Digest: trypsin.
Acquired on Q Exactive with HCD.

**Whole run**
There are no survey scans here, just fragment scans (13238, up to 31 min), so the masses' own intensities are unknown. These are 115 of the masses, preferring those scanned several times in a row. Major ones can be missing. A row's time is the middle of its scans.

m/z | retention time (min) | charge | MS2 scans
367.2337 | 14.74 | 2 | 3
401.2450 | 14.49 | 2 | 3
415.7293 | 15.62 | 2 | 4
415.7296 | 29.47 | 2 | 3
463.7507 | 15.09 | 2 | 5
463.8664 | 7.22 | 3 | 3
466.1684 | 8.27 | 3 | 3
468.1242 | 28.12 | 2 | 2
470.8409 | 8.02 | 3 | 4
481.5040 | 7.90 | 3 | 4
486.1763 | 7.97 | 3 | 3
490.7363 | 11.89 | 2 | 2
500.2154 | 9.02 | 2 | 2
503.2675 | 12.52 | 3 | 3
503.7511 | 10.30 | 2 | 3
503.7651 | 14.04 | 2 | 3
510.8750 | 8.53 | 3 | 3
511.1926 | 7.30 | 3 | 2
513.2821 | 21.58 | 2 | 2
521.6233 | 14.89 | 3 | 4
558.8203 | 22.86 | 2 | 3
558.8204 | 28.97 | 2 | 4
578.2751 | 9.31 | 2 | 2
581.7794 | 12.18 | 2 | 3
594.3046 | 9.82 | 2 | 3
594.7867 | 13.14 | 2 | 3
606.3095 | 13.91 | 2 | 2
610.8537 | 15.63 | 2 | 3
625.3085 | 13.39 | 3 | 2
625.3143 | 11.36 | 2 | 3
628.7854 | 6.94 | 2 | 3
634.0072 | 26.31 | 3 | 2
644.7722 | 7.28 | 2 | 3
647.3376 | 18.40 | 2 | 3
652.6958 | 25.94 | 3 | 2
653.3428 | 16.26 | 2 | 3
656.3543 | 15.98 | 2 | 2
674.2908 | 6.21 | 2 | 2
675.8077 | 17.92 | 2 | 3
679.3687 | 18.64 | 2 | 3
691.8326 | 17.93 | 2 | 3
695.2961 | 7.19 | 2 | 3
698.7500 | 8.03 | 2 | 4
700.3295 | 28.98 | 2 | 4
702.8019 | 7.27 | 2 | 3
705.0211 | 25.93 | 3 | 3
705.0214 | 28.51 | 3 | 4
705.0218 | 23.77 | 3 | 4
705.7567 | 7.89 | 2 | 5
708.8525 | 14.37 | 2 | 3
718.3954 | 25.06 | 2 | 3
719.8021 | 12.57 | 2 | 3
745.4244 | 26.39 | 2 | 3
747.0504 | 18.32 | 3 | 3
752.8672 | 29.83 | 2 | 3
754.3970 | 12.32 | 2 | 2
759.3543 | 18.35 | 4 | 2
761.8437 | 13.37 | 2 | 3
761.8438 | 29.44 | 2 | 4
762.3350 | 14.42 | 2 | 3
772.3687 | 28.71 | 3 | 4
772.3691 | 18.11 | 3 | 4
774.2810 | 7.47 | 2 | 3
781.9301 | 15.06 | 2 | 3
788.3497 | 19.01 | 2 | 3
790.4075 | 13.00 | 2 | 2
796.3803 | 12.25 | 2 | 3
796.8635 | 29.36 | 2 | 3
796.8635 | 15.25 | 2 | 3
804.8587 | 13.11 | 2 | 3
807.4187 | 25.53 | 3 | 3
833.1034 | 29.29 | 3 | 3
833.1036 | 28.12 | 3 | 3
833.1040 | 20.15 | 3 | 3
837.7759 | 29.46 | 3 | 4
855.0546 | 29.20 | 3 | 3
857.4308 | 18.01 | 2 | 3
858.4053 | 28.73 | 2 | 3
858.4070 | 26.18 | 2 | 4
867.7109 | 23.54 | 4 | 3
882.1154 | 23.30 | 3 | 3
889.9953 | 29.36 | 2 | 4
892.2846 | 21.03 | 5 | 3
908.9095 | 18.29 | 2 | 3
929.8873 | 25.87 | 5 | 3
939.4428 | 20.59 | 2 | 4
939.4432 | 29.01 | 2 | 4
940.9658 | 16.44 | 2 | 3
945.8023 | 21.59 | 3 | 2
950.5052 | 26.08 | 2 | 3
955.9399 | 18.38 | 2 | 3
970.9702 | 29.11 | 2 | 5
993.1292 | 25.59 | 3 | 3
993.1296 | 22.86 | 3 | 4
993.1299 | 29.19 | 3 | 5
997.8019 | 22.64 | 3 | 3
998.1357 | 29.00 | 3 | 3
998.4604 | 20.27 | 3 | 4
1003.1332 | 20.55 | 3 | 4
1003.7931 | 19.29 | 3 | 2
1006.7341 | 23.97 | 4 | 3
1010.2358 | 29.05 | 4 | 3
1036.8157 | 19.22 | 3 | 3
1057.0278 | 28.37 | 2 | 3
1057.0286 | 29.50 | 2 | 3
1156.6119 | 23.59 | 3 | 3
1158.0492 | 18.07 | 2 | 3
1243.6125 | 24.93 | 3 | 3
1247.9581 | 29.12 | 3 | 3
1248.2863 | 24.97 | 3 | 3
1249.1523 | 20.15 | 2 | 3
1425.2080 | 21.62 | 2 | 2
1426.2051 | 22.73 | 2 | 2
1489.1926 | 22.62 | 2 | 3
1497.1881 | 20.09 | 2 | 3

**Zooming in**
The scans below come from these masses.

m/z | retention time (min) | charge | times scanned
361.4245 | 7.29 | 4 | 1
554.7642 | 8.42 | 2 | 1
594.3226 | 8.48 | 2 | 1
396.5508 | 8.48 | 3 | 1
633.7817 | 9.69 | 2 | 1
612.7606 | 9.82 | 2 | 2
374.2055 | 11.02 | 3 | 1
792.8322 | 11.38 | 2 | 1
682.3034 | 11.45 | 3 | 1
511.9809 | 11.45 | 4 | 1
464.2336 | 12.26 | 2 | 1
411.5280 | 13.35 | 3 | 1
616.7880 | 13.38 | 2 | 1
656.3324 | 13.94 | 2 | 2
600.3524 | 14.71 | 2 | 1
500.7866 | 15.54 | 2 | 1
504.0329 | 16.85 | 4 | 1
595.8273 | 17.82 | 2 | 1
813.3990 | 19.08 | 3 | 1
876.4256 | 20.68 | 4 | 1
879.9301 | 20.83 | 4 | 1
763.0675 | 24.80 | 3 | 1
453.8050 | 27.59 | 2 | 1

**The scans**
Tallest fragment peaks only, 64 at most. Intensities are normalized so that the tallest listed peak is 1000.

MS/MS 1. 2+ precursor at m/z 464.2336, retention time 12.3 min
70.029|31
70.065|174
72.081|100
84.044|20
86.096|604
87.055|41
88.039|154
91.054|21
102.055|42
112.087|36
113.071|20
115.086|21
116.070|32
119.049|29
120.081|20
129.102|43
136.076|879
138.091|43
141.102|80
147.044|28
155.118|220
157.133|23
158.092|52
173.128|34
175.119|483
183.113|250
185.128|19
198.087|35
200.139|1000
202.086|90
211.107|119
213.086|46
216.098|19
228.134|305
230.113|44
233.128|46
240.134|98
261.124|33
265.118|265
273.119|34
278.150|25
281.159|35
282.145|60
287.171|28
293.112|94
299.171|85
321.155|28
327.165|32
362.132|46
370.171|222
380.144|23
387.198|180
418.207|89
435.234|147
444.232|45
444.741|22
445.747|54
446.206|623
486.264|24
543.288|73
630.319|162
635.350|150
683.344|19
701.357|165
Ion assignments: 70.07 [P immonium], 84.04 [E-H2O immonium], 86.10 [L/I immonium], 102.06 [E immonium], 112.09 [R-NH3 immonium], 136.08 [Y immonium], 158.09 [y1-NH3+], 175.12 [y1+], 265.12 [a2+], 293.11 [b2+], 321.16 [y2-NH3+], 362.13 [b3-H2O+], 380.14 [b3+], 418.21 [y3-NH3+], 435.23 [y3+], 635.35 [y5+]
Peptide call: YESIPYR [strong, 95%]

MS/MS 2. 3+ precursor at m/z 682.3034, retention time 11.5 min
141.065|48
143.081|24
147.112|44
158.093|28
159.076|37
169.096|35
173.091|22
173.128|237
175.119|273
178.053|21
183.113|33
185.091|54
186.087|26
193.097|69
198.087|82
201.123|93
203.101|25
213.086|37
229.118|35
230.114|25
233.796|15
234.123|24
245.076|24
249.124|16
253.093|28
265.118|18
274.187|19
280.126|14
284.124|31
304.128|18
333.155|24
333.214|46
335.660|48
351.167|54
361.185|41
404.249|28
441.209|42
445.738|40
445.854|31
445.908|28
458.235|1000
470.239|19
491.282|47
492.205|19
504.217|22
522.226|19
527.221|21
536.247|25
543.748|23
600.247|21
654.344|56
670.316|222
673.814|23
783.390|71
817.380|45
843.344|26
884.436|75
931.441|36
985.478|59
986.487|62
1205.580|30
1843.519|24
Ion assignments: 143.08 [internal-AA], 158.09 [y1-NH3+], 169.10 [internal-PA], 173.13 [a2+], 175.12 [y1+], 183.11 [b2-H2O+], 185.09 [internal-PD-CO], 186.09 [internal-AN], 201.12 [b2+], 213.09 [internal-PD], 245.08 [internal-DE], 253.09 [internal-DH], 284.12 [internal-DPA], 333.16 [internal-ANF], 335.66 [y6++], 361.19 [y3+], 441.21 [y4-NH3+], 458.24 [y4+], 522.23 [b9++], 536.25 [b5-CH4SO+], 600.25 [b5+], 670.32 [y6+], 817.38 [y7+]
Peptide call: TVDHM[Oxidation]KDEAANFPDPADR [very strong, 99%]

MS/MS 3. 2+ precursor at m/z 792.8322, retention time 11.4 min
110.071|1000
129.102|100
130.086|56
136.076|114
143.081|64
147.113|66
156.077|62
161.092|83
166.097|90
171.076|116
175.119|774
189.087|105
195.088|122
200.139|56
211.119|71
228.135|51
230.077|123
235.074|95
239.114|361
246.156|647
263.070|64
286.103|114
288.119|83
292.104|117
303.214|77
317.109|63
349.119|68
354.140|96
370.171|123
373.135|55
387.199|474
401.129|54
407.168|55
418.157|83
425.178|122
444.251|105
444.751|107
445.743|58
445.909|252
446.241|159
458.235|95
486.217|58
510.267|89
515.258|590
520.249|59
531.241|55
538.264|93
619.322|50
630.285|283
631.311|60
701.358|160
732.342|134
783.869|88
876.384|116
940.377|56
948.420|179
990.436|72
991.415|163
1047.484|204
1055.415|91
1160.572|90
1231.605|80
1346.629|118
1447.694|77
Ion assignments: 136.08 [Y immonium], 161.09 [a2+], 171.08 [b2-H2O+], 175.12 [y1+], 189.09 [b2+], 286.10 [b3-H2O+], 317.11 [internal-SDN], 370.17 [y3-NH3+], 387.20 [y3+], 401.13 [b4-NH3+], 418.16 [b4+], 458.24 [y4+], 515.26 [y5+], 531.24 [b5+]
Peptide call: TSDNLDM[Oxidation]YNGAPDR [very strong, 99%]

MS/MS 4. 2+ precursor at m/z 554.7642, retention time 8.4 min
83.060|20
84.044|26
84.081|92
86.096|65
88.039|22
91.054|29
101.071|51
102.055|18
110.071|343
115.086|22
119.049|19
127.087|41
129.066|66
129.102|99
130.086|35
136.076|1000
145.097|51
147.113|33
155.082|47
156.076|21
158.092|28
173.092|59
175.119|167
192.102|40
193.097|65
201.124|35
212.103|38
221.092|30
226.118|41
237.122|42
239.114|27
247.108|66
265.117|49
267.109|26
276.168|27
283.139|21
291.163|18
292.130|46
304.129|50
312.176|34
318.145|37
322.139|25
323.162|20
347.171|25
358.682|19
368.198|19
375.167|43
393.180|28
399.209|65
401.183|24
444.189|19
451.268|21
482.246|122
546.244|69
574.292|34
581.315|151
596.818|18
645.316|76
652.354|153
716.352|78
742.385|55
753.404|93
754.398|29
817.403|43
Ion assignments: 101.07 [a2+], 110.07 [H immonium], 129.07 [b2+], 136.08 [Y immonium], 145.10 [internal-TA-CO], 155.08 [internal-TA-H2O], 158.09 [y1-NH3+], 173.09 [internal-TA], 175.12 [y1+], 193.10 [internal-GY-CO], 221.09 [internal-GY], 237.12 [internal-YT-CO], 247.11 [internal-YT-H2O], 265.12 [internal-YT], 291.16 [y5-CH4SO++], 292.13 [b3+], 304.13 [internal-GYT-H2O], 312.18 [y2+], 322.14 [internal-GYT], 323.16 [y5++], 358.68 [y6++], 375.17 [b4-H2O+], 393.18 [b4+], 399.21 [y3+], 482.25 [y4-CH4SO+], 546.24 [y4+], 581.32 [y5-CH4SO+], 645.32 [y5+], 652.35 [y6-CH4SO+], 716.35 [y6+], 753.40 [y7-CH4SO+], 817.40 [y7+]
Peptide call: AGYTAVM[Oxidation]SHR [very strong, 99%]

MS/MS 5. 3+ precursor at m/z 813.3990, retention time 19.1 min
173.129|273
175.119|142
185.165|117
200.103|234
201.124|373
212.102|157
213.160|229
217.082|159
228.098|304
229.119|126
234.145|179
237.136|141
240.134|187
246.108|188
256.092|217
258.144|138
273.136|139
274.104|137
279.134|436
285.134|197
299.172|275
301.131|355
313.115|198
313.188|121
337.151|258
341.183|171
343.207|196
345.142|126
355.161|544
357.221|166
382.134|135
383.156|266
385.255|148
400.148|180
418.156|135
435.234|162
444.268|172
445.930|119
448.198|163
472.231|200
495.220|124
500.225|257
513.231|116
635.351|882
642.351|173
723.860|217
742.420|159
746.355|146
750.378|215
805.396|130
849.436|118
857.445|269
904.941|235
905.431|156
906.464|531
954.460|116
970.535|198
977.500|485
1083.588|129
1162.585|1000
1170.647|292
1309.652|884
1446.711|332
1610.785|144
Ion assignments: 173.13 [internal-SL-CO], 185.17 [internal-LV-CO], 200.10 [internal-AQ], 201.12 [internal-SL], 213.16 [internal-LV], 217.08 [internal-DT], 240.13 [internal-GSL-H2O], 246.11 [a3+], 256.09 [b3-H2O+], 258.14 [internal-GSL], 273.14 [internal-YH-CO], 274.10 [b3+], 279.13 [y2+], 285.13 [internal-HF], 299.17 [internal-VAQ], 301.13 [internal-YH], 313.12 [b4-H2O+], 357.22 [internal-SLR], 400.15 [b5-H2O+], 418.16 [b5+], 435.23 [y3+], 448.20 [internal-YHF], 500.23 [internal-AQYH], 513.23 [b6-H2O+], 635.35 [y5+], 723.86 [y13++], 750.38 [y6+], 805.40 [y14++], 904.94 [y16++], 906.46 [y8+], 977.50 [y9+], 1162.59 [y11+], 1309.65 [y12+], 1446.71 [y13+]
Peptide call: GDTGSLVAQYHFGQAGVDSLRPY [very strong, 99%]

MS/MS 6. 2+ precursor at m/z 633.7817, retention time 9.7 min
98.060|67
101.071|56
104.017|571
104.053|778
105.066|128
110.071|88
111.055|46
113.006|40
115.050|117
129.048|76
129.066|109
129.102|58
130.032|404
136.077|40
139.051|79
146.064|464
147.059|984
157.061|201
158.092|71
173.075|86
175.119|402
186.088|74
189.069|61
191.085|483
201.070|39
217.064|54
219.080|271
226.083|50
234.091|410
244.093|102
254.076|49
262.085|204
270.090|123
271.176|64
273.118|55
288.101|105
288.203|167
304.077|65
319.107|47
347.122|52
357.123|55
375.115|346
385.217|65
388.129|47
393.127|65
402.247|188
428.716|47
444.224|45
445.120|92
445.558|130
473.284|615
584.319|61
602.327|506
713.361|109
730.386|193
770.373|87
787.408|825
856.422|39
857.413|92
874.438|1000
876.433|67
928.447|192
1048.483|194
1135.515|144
Ion assignments: 101.07 [Q immonium], 104.05 [M immonium], 158.09 [y1-NH3+], 175.12 [y1+], 186.09 [internal-GQ], 191.09 [a2+], 201.07 [b2-H2O+], 219.08 [b2+], 234.09 [internal-SC[Propionamide]-CO], 262.09 [internal-SC[Propionamide]], 271.18 [y2-NH3+], 273.12 [internal-SGQ], 288.20 [y2+], 319.11 [internal-C[Propionamide]SG], 375.12 [b3-H2O+], 385.22 [y3-NH3+], 393.13 [b3+], 402.25 [y3+], 428.72 [y8-H2O++], 473.28 [y4+], 584.32 [y5-H2O+], 602.33 [y5+], 713.36 [y6-NH3+], 730.39 [y6+], 770.37 [y7-NH3+], 787.41 [y7+], 856.42 [y8-H2O+], 857.41 [y8-NH3+], 874.44 [y8+], 1048.48 [y9+], 1135.52 [y10+]
Peptide call: MSC[Propionamide]SGQEANLR [strong, 90%]

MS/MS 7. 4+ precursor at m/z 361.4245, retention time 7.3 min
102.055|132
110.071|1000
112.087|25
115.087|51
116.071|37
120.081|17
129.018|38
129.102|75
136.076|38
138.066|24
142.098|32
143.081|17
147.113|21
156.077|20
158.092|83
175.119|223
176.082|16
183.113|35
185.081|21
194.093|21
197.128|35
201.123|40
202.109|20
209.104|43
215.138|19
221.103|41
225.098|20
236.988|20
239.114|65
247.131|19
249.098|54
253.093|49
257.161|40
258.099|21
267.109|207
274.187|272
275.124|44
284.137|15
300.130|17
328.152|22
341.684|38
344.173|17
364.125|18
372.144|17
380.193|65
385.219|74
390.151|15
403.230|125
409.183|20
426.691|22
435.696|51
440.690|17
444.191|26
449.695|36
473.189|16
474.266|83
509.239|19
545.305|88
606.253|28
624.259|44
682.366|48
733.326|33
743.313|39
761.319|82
Ion assignments: 102.06 [E immonium], 110.07 [H immonium], 112.09 [R-NH3 immonium], 115.09 [internal-AA-CO], 143.08 [internal-AA], 158.09 [y1-NH3+], 175.12 [y1+], 209.10 [internal-HA], 225.10 [internal-DH-CO], 239.11 [a2+], 247.13 [internal-HH-CO], 249.10 [b2-H2O+], 253.09 [internal-DH], 257.16 [y2-NH3+], 267.11 [b2+], 274.19 [y2+], 275.12 [internal-HH], 300.13 [b7+++], 341.68 [y6++], 380.19 [b3+], 385.22 [y3-H2O+], 390.15 [internal-DHH], 403.23 [y3+], 409.18 [internal-HAAE], 440.69 [b7-H2O++], 449.70 [b7++], 474.27 [y4+], 509.24 [b4+], 545.31 [y5+], 606.25 [b5-H2O+], 624.26 [b5+], 682.37 [y6+], 733.33 [a6+], 743.31 [b6-H2O+], 761.32 [b6+]
Peptide call: HELEDHHAAEVR [very strong, 99%]

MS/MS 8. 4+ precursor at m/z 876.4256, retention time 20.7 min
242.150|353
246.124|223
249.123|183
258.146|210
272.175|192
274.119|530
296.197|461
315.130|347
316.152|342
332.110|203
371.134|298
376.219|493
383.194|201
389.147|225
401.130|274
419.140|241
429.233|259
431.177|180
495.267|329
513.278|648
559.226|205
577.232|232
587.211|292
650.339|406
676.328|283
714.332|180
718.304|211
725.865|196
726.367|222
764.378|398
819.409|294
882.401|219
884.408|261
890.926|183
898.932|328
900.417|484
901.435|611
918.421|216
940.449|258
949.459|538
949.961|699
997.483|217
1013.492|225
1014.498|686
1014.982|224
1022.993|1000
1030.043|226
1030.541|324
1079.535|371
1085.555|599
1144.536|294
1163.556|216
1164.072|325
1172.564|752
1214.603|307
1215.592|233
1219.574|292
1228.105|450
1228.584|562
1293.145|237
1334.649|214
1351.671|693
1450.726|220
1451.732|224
Ion assignments: 242.15 [internal-LQ], 246.12 [internal-SW-CO], 249.12 [internal-FT], 258.15 [y2-NH3+], 274.12 [internal-SW], 296.20 [b3-H2O+], 315.13 [internal-QGE], 316.15 [internal-TVD], 332.11 [internal-DTD], 371.13 [internal-DSW-H2O], 376.22 [y3+], 389.15 [internal-DSW], 419.14 [internal-DTDS], 429.23 [b4+], 431.18 [internal-VDTD], 495.27 [y4-H2O+], 513.28 [y4+], 650.34 [y5+], 676.33 [y11++], 714.33 [b7-H2O+], 725.87 [y12++], 726.37 [y12++ iso1], 764.38 [y6+], 884.41 [y7-NH3+], 898.93 [y15++], 900.42 [b8-H2O+], 901.44 [y7+], 918.42 [b8+], 940.45 [y16-H2O++], 949.46 [y16++], 949.96 [y16++ iso1], 997.48 [b26+++], 1013.49 [b9-H2O+], 1022.99 [y17++], 1079.54 [y18++], 1085.56 [y9+], 1163.56 [y20-H2O++], 1172.56 [y20++], 1214.60 [y10+], 1293.15 [y22++], 1334.65 [y11-NH3+], 1351.67 [y11+], 1450.73 [y12+], 1451.73 [y12+ iso1]
Peptide call: LTVDTDSWLQGEIFTC[Carbamidomethyl]SVVHEALHNHHTQK [very strong, 99%]

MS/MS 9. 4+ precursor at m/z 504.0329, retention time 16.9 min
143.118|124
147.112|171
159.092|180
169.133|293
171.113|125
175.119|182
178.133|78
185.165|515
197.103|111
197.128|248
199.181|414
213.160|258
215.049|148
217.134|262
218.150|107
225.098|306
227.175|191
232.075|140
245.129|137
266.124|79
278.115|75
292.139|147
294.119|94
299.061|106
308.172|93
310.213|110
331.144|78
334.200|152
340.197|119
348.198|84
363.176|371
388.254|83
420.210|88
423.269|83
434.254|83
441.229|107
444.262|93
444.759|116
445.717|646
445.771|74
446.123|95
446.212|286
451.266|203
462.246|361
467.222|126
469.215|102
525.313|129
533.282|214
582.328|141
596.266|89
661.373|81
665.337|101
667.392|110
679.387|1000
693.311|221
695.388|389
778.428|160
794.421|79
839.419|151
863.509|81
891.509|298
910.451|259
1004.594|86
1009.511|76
Ion assignments: 147.11 [y1+], 199.18 [a2+], 217.13 [b4-H2O++], 218.15 [y2+], 227.18 [b2+], 266.12 [internal-GHA], 292.14 [internal-PGH], 308.17 [internal-HAV], 310.21 [internal-PVI], 331.14 [internal-VAC[Carbamidomethyl]], 340.20 [y7++], 348.20 [b6++], 363.18 [internal-PGHA], 388.25 [y4+], 420.21 [y8++], 423.27 [a4+], 451.27 [b4+], 462.25 [internal-PGHAV], 469.22 [internal-SHPF], 525.31 [y5+], 533.28 [internal-PGHAVA], 582.33 [y6+], 667.39 [a6+], 679.39 [y7+], 695.39 [b6+], 839.42 [y8+], 863.51 [a8+], 891.51 [b8+], 910.45 [y9+], 1004.59 [b9+], 1009.51 [y10+]
Peptide call: LLSHPFPVIVAC[Carbamidomethyl]PGHAVAK [very strong, 99%]

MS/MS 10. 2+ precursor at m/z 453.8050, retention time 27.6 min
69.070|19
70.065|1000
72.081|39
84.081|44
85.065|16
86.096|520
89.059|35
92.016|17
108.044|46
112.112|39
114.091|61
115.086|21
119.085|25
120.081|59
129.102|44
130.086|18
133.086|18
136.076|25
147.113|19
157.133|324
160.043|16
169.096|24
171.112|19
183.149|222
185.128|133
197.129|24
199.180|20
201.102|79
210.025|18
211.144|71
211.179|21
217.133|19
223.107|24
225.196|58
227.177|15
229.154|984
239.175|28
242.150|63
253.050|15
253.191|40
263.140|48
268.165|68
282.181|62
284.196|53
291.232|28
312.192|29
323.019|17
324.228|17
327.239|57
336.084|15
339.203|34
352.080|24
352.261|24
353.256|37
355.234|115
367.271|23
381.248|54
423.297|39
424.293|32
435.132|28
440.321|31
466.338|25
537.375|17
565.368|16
Ion assignments: 70.07 [P immonium], 86.10 [L/I immonium], 114.09 [y1-H2O+], 157.13 [a2+], 171.11 [internal-LG], 185.13 [b2+], 199.18 [internal-IL-CO], 211.14 [y2-H2O+], 227.18 [internal-IL], 229.15 [y2+], 268.17 [internal-GLP], 284.20 [internal-ILG], 324.23 [y3-H2O+], 327.24 [a4+], 355.23 [b4+], 381.25 [internal-LGLP], 537.38 [a6+], 565.37 [b6+]
Peptide call: AILGLPIPL [strong, 90%]

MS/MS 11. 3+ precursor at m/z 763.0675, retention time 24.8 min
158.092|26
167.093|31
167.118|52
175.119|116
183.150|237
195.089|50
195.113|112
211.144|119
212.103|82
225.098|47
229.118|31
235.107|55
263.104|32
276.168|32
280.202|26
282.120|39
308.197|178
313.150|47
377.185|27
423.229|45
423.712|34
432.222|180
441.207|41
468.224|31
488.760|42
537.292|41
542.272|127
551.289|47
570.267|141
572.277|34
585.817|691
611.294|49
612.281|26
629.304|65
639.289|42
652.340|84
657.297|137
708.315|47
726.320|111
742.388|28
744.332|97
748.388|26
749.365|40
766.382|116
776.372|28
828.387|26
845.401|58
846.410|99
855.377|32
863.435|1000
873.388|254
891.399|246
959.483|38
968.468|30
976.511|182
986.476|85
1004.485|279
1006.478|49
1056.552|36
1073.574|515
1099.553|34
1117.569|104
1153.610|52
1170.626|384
Ion assignments: 158.09 [y1-NH3+], 167.09 [internal-GH-CO], 167.12 [internal-PP-CO], 175.12 [y1+], 183.15 [internal-LP-CO], 195.09 [internal-GH], 195.11 [internal-PP], 211.14 [internal-LP], 212.10 [internal-PN], 225.10 [internal-HS], 235.11 [a2+], 263.10 [b2+], 276.17 [y2+], 282.12 [internal-GHS], 308.20 [internal-LPP], 313.15 [internal-PNT], 377.19 [internal-TQF], 423.23 [y3+], 423.71 [y7-NH3++], 432.22 [y7++], 441.21 [internal-PNTQ], 488.76 [y8++], 537.29 [y9++], 542.27 [a5+], 551.29 [y4+], 570.27 [b5+], 585.82 [y10++], 629.30 [a6+], 639.29 [b6-H2O+], 652.34 [y5+], 657.30 [b6+], 726.32 [b7-H2O+], 744.33 [b7+], 749.37 [y6-NH3+], 766.38 [y6+], 846.41 [y7-NH3+], 863.44 [y7+], 873.39 [b8-H2O+], 891.40 [b8+], 959.48 [y8-NH3+], 976.51 [y8+], 986.48 [b9-H2O+], 1004.49 [b9+], 1056.55 [y9-NH3+], 1073.57 [y9+], 1099.55 [b10-H2O+], 1117.57 [b10+], 1153.61 [y10-NH3+], 1170.63 [y10+]
Peptide call: DFLGHSSFILPPLPNTQFTR [very strong, 99%]

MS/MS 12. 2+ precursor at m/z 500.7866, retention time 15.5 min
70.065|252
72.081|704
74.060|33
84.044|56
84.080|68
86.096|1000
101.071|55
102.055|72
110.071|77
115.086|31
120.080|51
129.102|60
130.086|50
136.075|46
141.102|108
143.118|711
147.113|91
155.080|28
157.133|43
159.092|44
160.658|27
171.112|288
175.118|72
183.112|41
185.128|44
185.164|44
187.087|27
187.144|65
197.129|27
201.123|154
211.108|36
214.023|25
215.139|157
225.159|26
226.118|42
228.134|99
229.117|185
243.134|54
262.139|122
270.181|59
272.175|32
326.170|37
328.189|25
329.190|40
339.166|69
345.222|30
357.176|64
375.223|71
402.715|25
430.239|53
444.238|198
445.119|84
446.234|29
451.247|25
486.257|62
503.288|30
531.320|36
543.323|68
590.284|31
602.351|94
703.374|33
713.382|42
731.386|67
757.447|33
Ion assignments: 72.08 [V immonium], 84.04 [E-H2O immonium], 84.08 [K-NH3 immonium], 86.10 [L/I immonium], 101.07 [Q immonium], 102.06 [E immonium], 129.10 [y1-H2O+], 130.09 [y1-NH3+], 143.12 [a2+], 147.11 [y1+], 171.11 [b2+], 201.12 [internal-VE-CO], 211.11 [internal-VE-H2O], 228.13 [internal-VQ], 229.12 [internal-VE], 262.14 [y2+], 270.18 [b3+], 328.19 [internal-VEV], 339.17 [internal-EVQ-H2O], 357.18 [internal-EVQ], 375.22 [y3+], 486.26 [y4-NH3+], 602.35 [y5+], 713.38 [y6-H2O+], 731.39 [y6+]
Peptide call: GLVEVQLDK [very strong, 99%]

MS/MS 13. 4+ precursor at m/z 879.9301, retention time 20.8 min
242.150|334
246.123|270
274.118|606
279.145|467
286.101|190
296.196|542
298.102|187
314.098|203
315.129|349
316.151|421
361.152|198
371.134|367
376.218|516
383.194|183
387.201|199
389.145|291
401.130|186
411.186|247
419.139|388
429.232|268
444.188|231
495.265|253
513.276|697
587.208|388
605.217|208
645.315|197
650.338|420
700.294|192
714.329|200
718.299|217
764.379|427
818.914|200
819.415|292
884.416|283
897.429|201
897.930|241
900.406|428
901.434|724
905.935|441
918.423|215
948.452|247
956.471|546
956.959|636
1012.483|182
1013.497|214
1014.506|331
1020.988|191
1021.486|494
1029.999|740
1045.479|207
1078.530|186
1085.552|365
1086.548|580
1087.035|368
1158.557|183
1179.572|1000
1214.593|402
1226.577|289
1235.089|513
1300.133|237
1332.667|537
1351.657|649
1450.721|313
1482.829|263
Against scan 8, the neutral mass is about 14.02 Da heavier. The peaks in common include scan 8's y4+, y5+, y6+, y7+, y9+, y10+, y11+ and y12+. Shifted by that mass, divided by the ion's charge: that scan's y15++ to 905.94, y16++ to 956.47, y17++ to 1030.00, y18++ to 1086.55, y20++ to 1179.57.
Ion assignments: 242.15 [internal-LQ], 246.12 [internal-SW-CO], 274.12 [internal-SW], 296.20 [b3-H2O+], 315.13 [internal-QGE], 316.15 [internal-TVD], 361.15 [internal-C[Propionamide]SV], 371.13 [internal-DSW-H2O], 376.22 [y3+], 387.20 [internal-SWL], 389.15 [internal-DSW], 419.14 [internal-DTDS], 429.23 [b4+], 495.27 [y4-H2O+], 513.28 [y4+], 645.32 [b6+], 650.34 [y5+], 714.33 [b7-H2O+], 764.38 [y6+], 818.91 [y14++], 819.42 [y14++ iso1], 884.42 [y7-NH3+], 897.43 [y15-NH3++], 897.93 [y15-NH3++ iso1], 900.41 [b8-H2O+], 901.43 [y7+], 905.94 [y15++], 918.42 [b8+], 956.47 [y16++], 1013.50 [b9-H2O+], 1014.51 [y8+], 1020.99 [y17-H2O++], 1021.49 [y17-NH3++], 1030.00 [y17++], 1085.55 [y9+], 1086.55 [y18++], 1179.57 [y20++], 1214.59 [y10+], 1235.09 [y21-NH3++], 1300.13 [y22++], 1351.66 [y11+], 1450.72 [y12+]
Peptide call: LTVDTDSWLQGEIFTC[Propionamide]SVVHEALHNHHTQK [strong, 90%]

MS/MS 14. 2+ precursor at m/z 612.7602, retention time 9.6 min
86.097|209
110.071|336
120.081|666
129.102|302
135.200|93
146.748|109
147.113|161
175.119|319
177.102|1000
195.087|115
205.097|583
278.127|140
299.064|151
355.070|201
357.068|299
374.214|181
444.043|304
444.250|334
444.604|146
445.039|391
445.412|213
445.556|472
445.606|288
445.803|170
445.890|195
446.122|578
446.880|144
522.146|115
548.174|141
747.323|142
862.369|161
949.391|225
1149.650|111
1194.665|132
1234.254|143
Ion assignments: 120.08 [F immonium], 175.12 [y1+], 177.10 [a2+], 205.10 [b2+], 374.21 [y3+], 747.32 [y6+], 949.39 [y8+]
Peptide call: GFASDEEDAQR [very strong, 99%]

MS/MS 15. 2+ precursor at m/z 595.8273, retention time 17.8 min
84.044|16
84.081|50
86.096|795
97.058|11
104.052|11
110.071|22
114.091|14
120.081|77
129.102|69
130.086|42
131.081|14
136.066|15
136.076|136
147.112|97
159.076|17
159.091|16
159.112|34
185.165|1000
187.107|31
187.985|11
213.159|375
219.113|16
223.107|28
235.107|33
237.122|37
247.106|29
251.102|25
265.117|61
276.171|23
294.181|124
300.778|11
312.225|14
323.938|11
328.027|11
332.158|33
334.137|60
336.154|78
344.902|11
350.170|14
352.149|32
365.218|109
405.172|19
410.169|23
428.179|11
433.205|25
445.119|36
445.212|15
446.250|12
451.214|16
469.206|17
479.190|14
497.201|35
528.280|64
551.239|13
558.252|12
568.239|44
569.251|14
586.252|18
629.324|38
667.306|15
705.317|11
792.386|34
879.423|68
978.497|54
Ion assignments: 84.08 [K-NH3 immonium], 86.10 [L/I immonium], 120.08 [F immonium], 129.10 [y1-H2O+], 130.09 [y1-NH3+], 136.08 [Y immonium], 147.11 [y1+], 159.11 [internal-VS-CO], 185.17 [a2+], 187.11 [internal-VS], 213.16 [b2+], 219.11 [internal-AF], 223.11 [internal-SY-CO], 235.11 [internal-YA], 237.12 [internal-YT-CO], 247.11 [internal-YT-H2O], 251.10 [internal-SY], 265.12 [internal-YT], 276.17 [y2-H2O+], 294.18 [y2+], 312.23 [b3+], 332.16 [internal-VSY-H2O], 334.14 [internal-SYT-H2O], 336.15 [internal-TYA], 350.17 [internal-VSY], 352.15 [internal-SYT], 365.22 [y3+], 410.17 [internal-YTY-H2O], 428.18 [internal-YTY], 451.21 [internal-VSYT], 528.28 [y4+], 629.32 [y5+], 792.39 [y6+], 879.42 [y7+], 978.50 [y8+]
Peptide call: VIVSYTYAFK [very strong, 99%]

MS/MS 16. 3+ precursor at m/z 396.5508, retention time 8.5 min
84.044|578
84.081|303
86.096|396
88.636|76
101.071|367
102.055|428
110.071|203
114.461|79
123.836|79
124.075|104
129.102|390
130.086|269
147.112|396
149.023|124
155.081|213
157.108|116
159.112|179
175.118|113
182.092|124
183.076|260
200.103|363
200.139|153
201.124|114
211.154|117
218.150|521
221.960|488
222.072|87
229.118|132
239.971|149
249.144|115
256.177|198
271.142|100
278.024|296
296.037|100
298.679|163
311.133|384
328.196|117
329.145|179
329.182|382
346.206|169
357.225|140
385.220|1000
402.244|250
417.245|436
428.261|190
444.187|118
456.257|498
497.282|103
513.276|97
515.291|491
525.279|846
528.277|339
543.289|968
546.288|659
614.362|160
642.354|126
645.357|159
Ion assignments: 84.04 [E-H2O immonium], 84.08 [K-NH3 immonium], 101.07 [Q immonium], 102.06 [E immonium], 129.10 [y1-H2O+], 130.09 [y1-NH3+], 147.11 [y1+], 200.10 [internal-AQ], 200.14 [y2-H2O+], 201.12 [y2-NH3+], 218.15 [y2+], 229.12 [internal-VE], 256.18 [b2+], 271.14 [internal-AQA], 311.13 [internal-EAQ-H2O], 328.20 [y3-H2O+], 329.15 [internal-EAQ], 329.18 [y3-NH3+], 346.21 [y3+], 357.23 [a3+], 385.22 [b3+], 417.25 [y4+], 428.26 [a4+], 456.26 [b4+], 515.29 [a5+], 525.28 [b5-H2O+], 528.28 [y5-H2O+], 543.29 [b5+], 546.29 [y5+], 614.36 [a6+], 642.35 [b6+], 645.36 [y6+]
Peptide call: RVEASVEAQAK [very strong, 99%]

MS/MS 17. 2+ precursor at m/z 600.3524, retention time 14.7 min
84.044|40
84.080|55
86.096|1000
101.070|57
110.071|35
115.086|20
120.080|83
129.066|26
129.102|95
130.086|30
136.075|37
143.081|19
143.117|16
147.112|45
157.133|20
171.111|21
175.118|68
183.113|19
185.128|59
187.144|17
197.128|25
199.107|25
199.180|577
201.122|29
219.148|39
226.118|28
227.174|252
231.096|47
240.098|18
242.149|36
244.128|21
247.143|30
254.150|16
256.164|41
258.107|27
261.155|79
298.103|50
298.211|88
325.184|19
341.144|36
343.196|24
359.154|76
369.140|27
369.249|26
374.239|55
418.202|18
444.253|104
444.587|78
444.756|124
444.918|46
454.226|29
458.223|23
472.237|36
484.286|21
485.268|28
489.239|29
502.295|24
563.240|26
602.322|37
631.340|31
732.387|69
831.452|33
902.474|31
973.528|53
Ion assignments: 84.04 [E-H2O immonium], 84.08 [K-NH3 immonium], 86.10 [L/I immonium], 101.07 [Q immonium], 115.09 [internal-AA-CO], 129.10 [y1-H2O+], 130.09 [y1-NH3+], 143.08 [internal-AA], 143.12 [internal-AV-CO], 147.11 [y1+], 157.13 [internal-IA-CO], 171.11 [internal-AV], 183.11 [internal-VT-H2O], 185.13 [internal-IA], 199.18 [a2+], 201.12 [internal-VT], 227.17 [b2+], 231.10 [internal-TE], 240.10 [internal-EQ-H2O], 242.15 [internal-QL], 244.13 [y2-NH3+], 256.16 [internal-IAA], 258.11 [internal-EQ], 261.16 [y2+], 298.21 [b3+], 341.14 [internal-TEQ-H2O], 343.20 [internal-AAVT], 359.15 [internal-TEQ], 369.25 [b4+], 374.24 [y3+], 458.22 [internal-VTEQ], 472.24 [internal-TEQL], 484.29 [y4-H2O+], 485.27 [y4-NH3+], 502.30 [y4+], 631.34 [y5+], 732.39 [y6+], 831.45 [y7+], 973.53 [y9+]
Peptide call: IIAAVTEQLNK [very strong, 99%]

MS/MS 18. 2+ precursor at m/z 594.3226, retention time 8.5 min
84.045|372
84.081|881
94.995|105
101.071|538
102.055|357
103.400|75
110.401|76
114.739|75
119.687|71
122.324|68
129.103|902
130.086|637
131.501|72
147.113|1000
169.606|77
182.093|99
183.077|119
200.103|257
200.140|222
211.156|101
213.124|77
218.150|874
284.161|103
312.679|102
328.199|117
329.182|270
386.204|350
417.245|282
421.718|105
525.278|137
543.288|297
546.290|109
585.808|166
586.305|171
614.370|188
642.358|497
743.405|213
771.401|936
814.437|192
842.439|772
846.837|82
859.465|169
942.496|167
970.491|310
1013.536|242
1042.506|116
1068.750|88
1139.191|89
Same neutral mass as scan 16, in a different charge state and at about the same time. The peaks in common include scan 16's b5+, b6+, y1+, y2+, y4+ and y5+.
Ion assignments: 84.05 [E-H2O immonium], 84.08 [K-NH3 immonium], 101.07 [Q immonium], 102.06 [E immonium], 129.10 [y1-H2O+], 130.09 [y1-NH3+], 147.11 [y1+], 200.10 [internal-AQ], 200.14 [y2-H2O+], 218.15 [y2+], 312.68 [b6-H2O++], 328.20 [y3-H2O+], 329.18 [y3-NH3+], 386.20 [b7++], 417.25 [y4+], 421.72 [b8++], 525.28 [b5-H2O+], 543.29 [b5+], 546.29 [y5+], 585.81 [precursor-NH3++], 586.31 [precursor-NH3++ iso1], 642.36 [b6+], 743.41 [a7+], 771.40 [b7+], 842.44 [b8+], 942.50 [a9+], 970.49 [b9+], 1013.54 [y10-H2O+]
Peptide call: RVEASVEAQAK [very strong, 99%]

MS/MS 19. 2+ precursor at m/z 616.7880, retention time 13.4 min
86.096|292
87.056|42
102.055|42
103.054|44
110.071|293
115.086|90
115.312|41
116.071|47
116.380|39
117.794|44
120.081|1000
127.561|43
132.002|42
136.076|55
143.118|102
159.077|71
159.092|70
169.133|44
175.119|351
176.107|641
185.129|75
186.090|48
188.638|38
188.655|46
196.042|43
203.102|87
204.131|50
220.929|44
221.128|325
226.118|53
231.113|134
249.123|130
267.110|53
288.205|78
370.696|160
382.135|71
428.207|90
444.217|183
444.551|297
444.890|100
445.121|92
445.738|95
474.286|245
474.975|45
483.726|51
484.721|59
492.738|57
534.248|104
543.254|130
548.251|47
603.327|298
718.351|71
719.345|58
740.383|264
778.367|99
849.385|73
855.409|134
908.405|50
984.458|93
Ion assignments: 86.10 [L/I immonium], 102.06 [E immonium], 110.07 [H immonium], 120.08 [F immonium], 159.09 [W immonium], 175.12 [y1+], 221.13 [a2+], 231.11 [b2-H2O+], 249.12 [b2+], 267.11 [internal-HE], 288.21 [y2+], 370.70 [y5++], 382.14 [internal-EDH], 428.21 [y6++], 474.29 [y3+], 483.73 [y7-H2O++], 492.74 [y7++], 534.25 [y8-H2O++], 543.25 [y8++], 603.33 [y4+], 740.38 [y5+], 855.41 [y6+], 984.46 [y7+]
Peptide call: FTEDHEWLR [very strong, 99%]

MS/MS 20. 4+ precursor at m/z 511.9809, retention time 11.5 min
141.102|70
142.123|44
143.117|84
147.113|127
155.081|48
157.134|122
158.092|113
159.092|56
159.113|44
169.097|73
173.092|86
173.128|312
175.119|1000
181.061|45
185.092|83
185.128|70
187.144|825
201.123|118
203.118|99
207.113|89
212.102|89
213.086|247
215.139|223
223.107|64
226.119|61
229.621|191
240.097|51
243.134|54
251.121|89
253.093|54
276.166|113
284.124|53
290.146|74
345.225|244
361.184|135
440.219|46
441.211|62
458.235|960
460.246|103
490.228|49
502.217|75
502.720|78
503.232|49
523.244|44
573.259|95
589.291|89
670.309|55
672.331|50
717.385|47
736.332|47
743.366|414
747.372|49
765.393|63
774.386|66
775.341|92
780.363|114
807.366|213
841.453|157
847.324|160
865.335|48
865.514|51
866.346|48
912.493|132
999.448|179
Same neutral mass as scan 2, in a different charge state and at about the same time. Recurring here: scan 2's b2+, y1+, y3+, y4+ and y6+.
Ion assignments: 158.09 [y1-NH3+], 173.13 [a2+], 175.12 [y1+], 201.12 [b2+], 229.62 [y4++], 284.12 [internal-DPA], 290.15 [y2+], 361.18 [y3+], 440.22 [y4-H2O+], 441.21 [y4-NH3+], 458.24 [y4+], 573.26 [y5+], 670.31 [y6+]
Peptide call: TVDHM[Oxidation]KDEAANFPDPADR [strong, 90%]

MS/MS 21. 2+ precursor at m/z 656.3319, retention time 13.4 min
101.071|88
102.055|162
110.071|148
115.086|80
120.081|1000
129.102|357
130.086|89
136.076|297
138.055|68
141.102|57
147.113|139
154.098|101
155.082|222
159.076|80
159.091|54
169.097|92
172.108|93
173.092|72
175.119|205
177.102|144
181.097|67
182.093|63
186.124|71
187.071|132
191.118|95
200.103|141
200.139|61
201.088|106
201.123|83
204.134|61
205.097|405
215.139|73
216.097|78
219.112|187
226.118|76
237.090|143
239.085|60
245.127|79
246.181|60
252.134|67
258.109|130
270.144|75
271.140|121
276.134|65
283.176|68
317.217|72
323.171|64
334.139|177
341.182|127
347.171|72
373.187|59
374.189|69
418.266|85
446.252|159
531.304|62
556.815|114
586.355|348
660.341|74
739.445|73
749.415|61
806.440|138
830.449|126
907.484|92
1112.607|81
Ion assignments: 102.06 [E immonium], 120.08 [F immonium], 129.10 [y1-H2O+], 130.09 [y1-NH3+], 136.08 [Y immonium], 147.11 [y1+], 177.10 [a2+], 205.10 [b2+], 246.18 [y2+], 252.13 [internal-PAT-H2O], 258.11 [internal-GEA], 270.14 [internal-PAT], 317.22 [y3+], 334.14 [b3+], 341.18 [internal-PATA], 418.27 [y4+], 586.36 [y6+], 749.42 [y7+], 806.44 [y8+], 907.48 [y9+]
Peptide call: FGEATGYPATAVK [very strong, 99%]

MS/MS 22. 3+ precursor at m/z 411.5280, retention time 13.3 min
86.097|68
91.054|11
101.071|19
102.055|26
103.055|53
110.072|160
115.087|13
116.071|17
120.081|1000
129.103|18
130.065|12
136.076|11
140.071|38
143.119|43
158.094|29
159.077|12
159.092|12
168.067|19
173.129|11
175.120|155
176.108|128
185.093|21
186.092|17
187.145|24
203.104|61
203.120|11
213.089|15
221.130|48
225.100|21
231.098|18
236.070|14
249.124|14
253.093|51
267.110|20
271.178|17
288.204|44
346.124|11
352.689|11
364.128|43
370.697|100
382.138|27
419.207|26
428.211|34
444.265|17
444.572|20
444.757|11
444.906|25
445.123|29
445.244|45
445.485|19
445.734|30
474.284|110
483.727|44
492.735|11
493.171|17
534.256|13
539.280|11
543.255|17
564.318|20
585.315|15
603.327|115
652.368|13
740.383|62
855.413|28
Same neutral mass as scan 19, at another charge and at about the same time. Recurring here: that scan's y3+, y4+, y5+, y5++, y6+, y6++, y7++ and y8++.
Ion assignments: 86.10 [L/I immonium], 102.06 [E immonium], 110.07 [H immonium], 120.08 [F immonium], 158.09 [y1-NH3+], 159.09 [W immonium], 175.12 [y1+], 203.10 [internal-TE-CO], 213.09 [internal-TE-H2O], 221.13 [a2+], 225.10 [internal-DH-CO], 231.10 [internal-TE], 249.12 [b2+], 253.09 [internal-DH], 267.11 [internal-HE], 271.18 [y2-NH3+], 288.20 [y2+], 346.12 [internal-TED], 364.13 [internal-EDH-H2O], 370.70 [y5++], 382.14 [internal-EDH], 419.21 [y6-H2O++], 428.21 [y6++], 474.28 [y3+], 483.73 [y7-H2O++], 492.74 [y7++], 534.26 [y8-H2O++], 543.26 [y8++], 585.32 [y4-H2O+], 603.33 [y4+], 740.38 [y5+], 855.41 [y6+]
Peptide call: FTEDHEWLR [very strong, 99%]

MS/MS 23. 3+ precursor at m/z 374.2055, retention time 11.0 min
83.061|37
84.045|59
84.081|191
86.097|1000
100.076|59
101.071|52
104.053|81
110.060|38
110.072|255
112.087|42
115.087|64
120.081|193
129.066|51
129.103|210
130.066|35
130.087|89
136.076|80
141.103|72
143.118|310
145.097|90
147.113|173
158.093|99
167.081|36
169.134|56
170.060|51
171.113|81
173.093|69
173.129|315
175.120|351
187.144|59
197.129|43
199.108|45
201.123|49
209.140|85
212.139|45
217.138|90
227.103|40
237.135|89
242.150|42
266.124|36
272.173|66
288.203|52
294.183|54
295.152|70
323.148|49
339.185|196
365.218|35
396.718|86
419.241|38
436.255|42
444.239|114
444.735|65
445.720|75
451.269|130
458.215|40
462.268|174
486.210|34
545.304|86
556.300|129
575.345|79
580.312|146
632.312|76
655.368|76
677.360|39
Ion assignments: 101.07 [a2+], 110.07 [H immonium], 112.09 [R-NH3 immonium], 120.08 [F immonium], 129.07 [b2+], 158.09 [y1-NH3+], 175.12 [y1+], 272.17 [y2+], 396.72 [y6++], 419.24 [y3+], 556.30 [y4+], 655.37 [y5+]
Peptide call: AGTVHVHFPR [very strong, 98%]

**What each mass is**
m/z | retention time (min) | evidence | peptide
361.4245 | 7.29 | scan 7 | HELEDHHAAEVR
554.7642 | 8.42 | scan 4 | AGYTAVM[Oxidation]SHR
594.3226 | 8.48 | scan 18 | RVEASVEAQAK
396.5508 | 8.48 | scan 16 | RVEASVEAQAK
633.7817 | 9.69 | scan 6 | MSC[Propionamide]SGQEANLR
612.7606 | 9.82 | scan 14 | GFASDEEDAQR
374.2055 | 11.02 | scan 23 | AGTVHVHFPR
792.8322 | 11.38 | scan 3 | TSDNLDM[Oxidation]YNGAPDR
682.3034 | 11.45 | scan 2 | TVDHM[Oxidation]KDEAANFPDPADR
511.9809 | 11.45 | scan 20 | TVDHM[Oxidation]KDEAANFPDPADR
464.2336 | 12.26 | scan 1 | YESIPYR
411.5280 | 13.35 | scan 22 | FTEDHEWLR
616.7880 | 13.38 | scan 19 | FTEDHEWLR
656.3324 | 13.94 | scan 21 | FGEATGYPATAVK
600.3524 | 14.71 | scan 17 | IIAAVTEQLNK
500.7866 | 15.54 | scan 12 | GLVEVQLDK
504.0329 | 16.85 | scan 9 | LLSHPFPVIVAC[Carbamidomethyl]PGHAVAK
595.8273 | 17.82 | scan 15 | VIVSYTYAFK
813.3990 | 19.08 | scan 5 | GDTGSLVAQYHFGQAGVDSLRPY
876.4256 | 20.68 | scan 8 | LTVDTDSWLQGEIFTC[Carbamidomethyl]SVVHEALHNHHTQK
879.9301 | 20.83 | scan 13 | LTVDTDSWLQGEIFTC[Propionamide]SVVHEALHNHHTQK
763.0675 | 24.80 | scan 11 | DFLGHSSFILPPLPNTQFTR
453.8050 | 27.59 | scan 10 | AILGLPIPL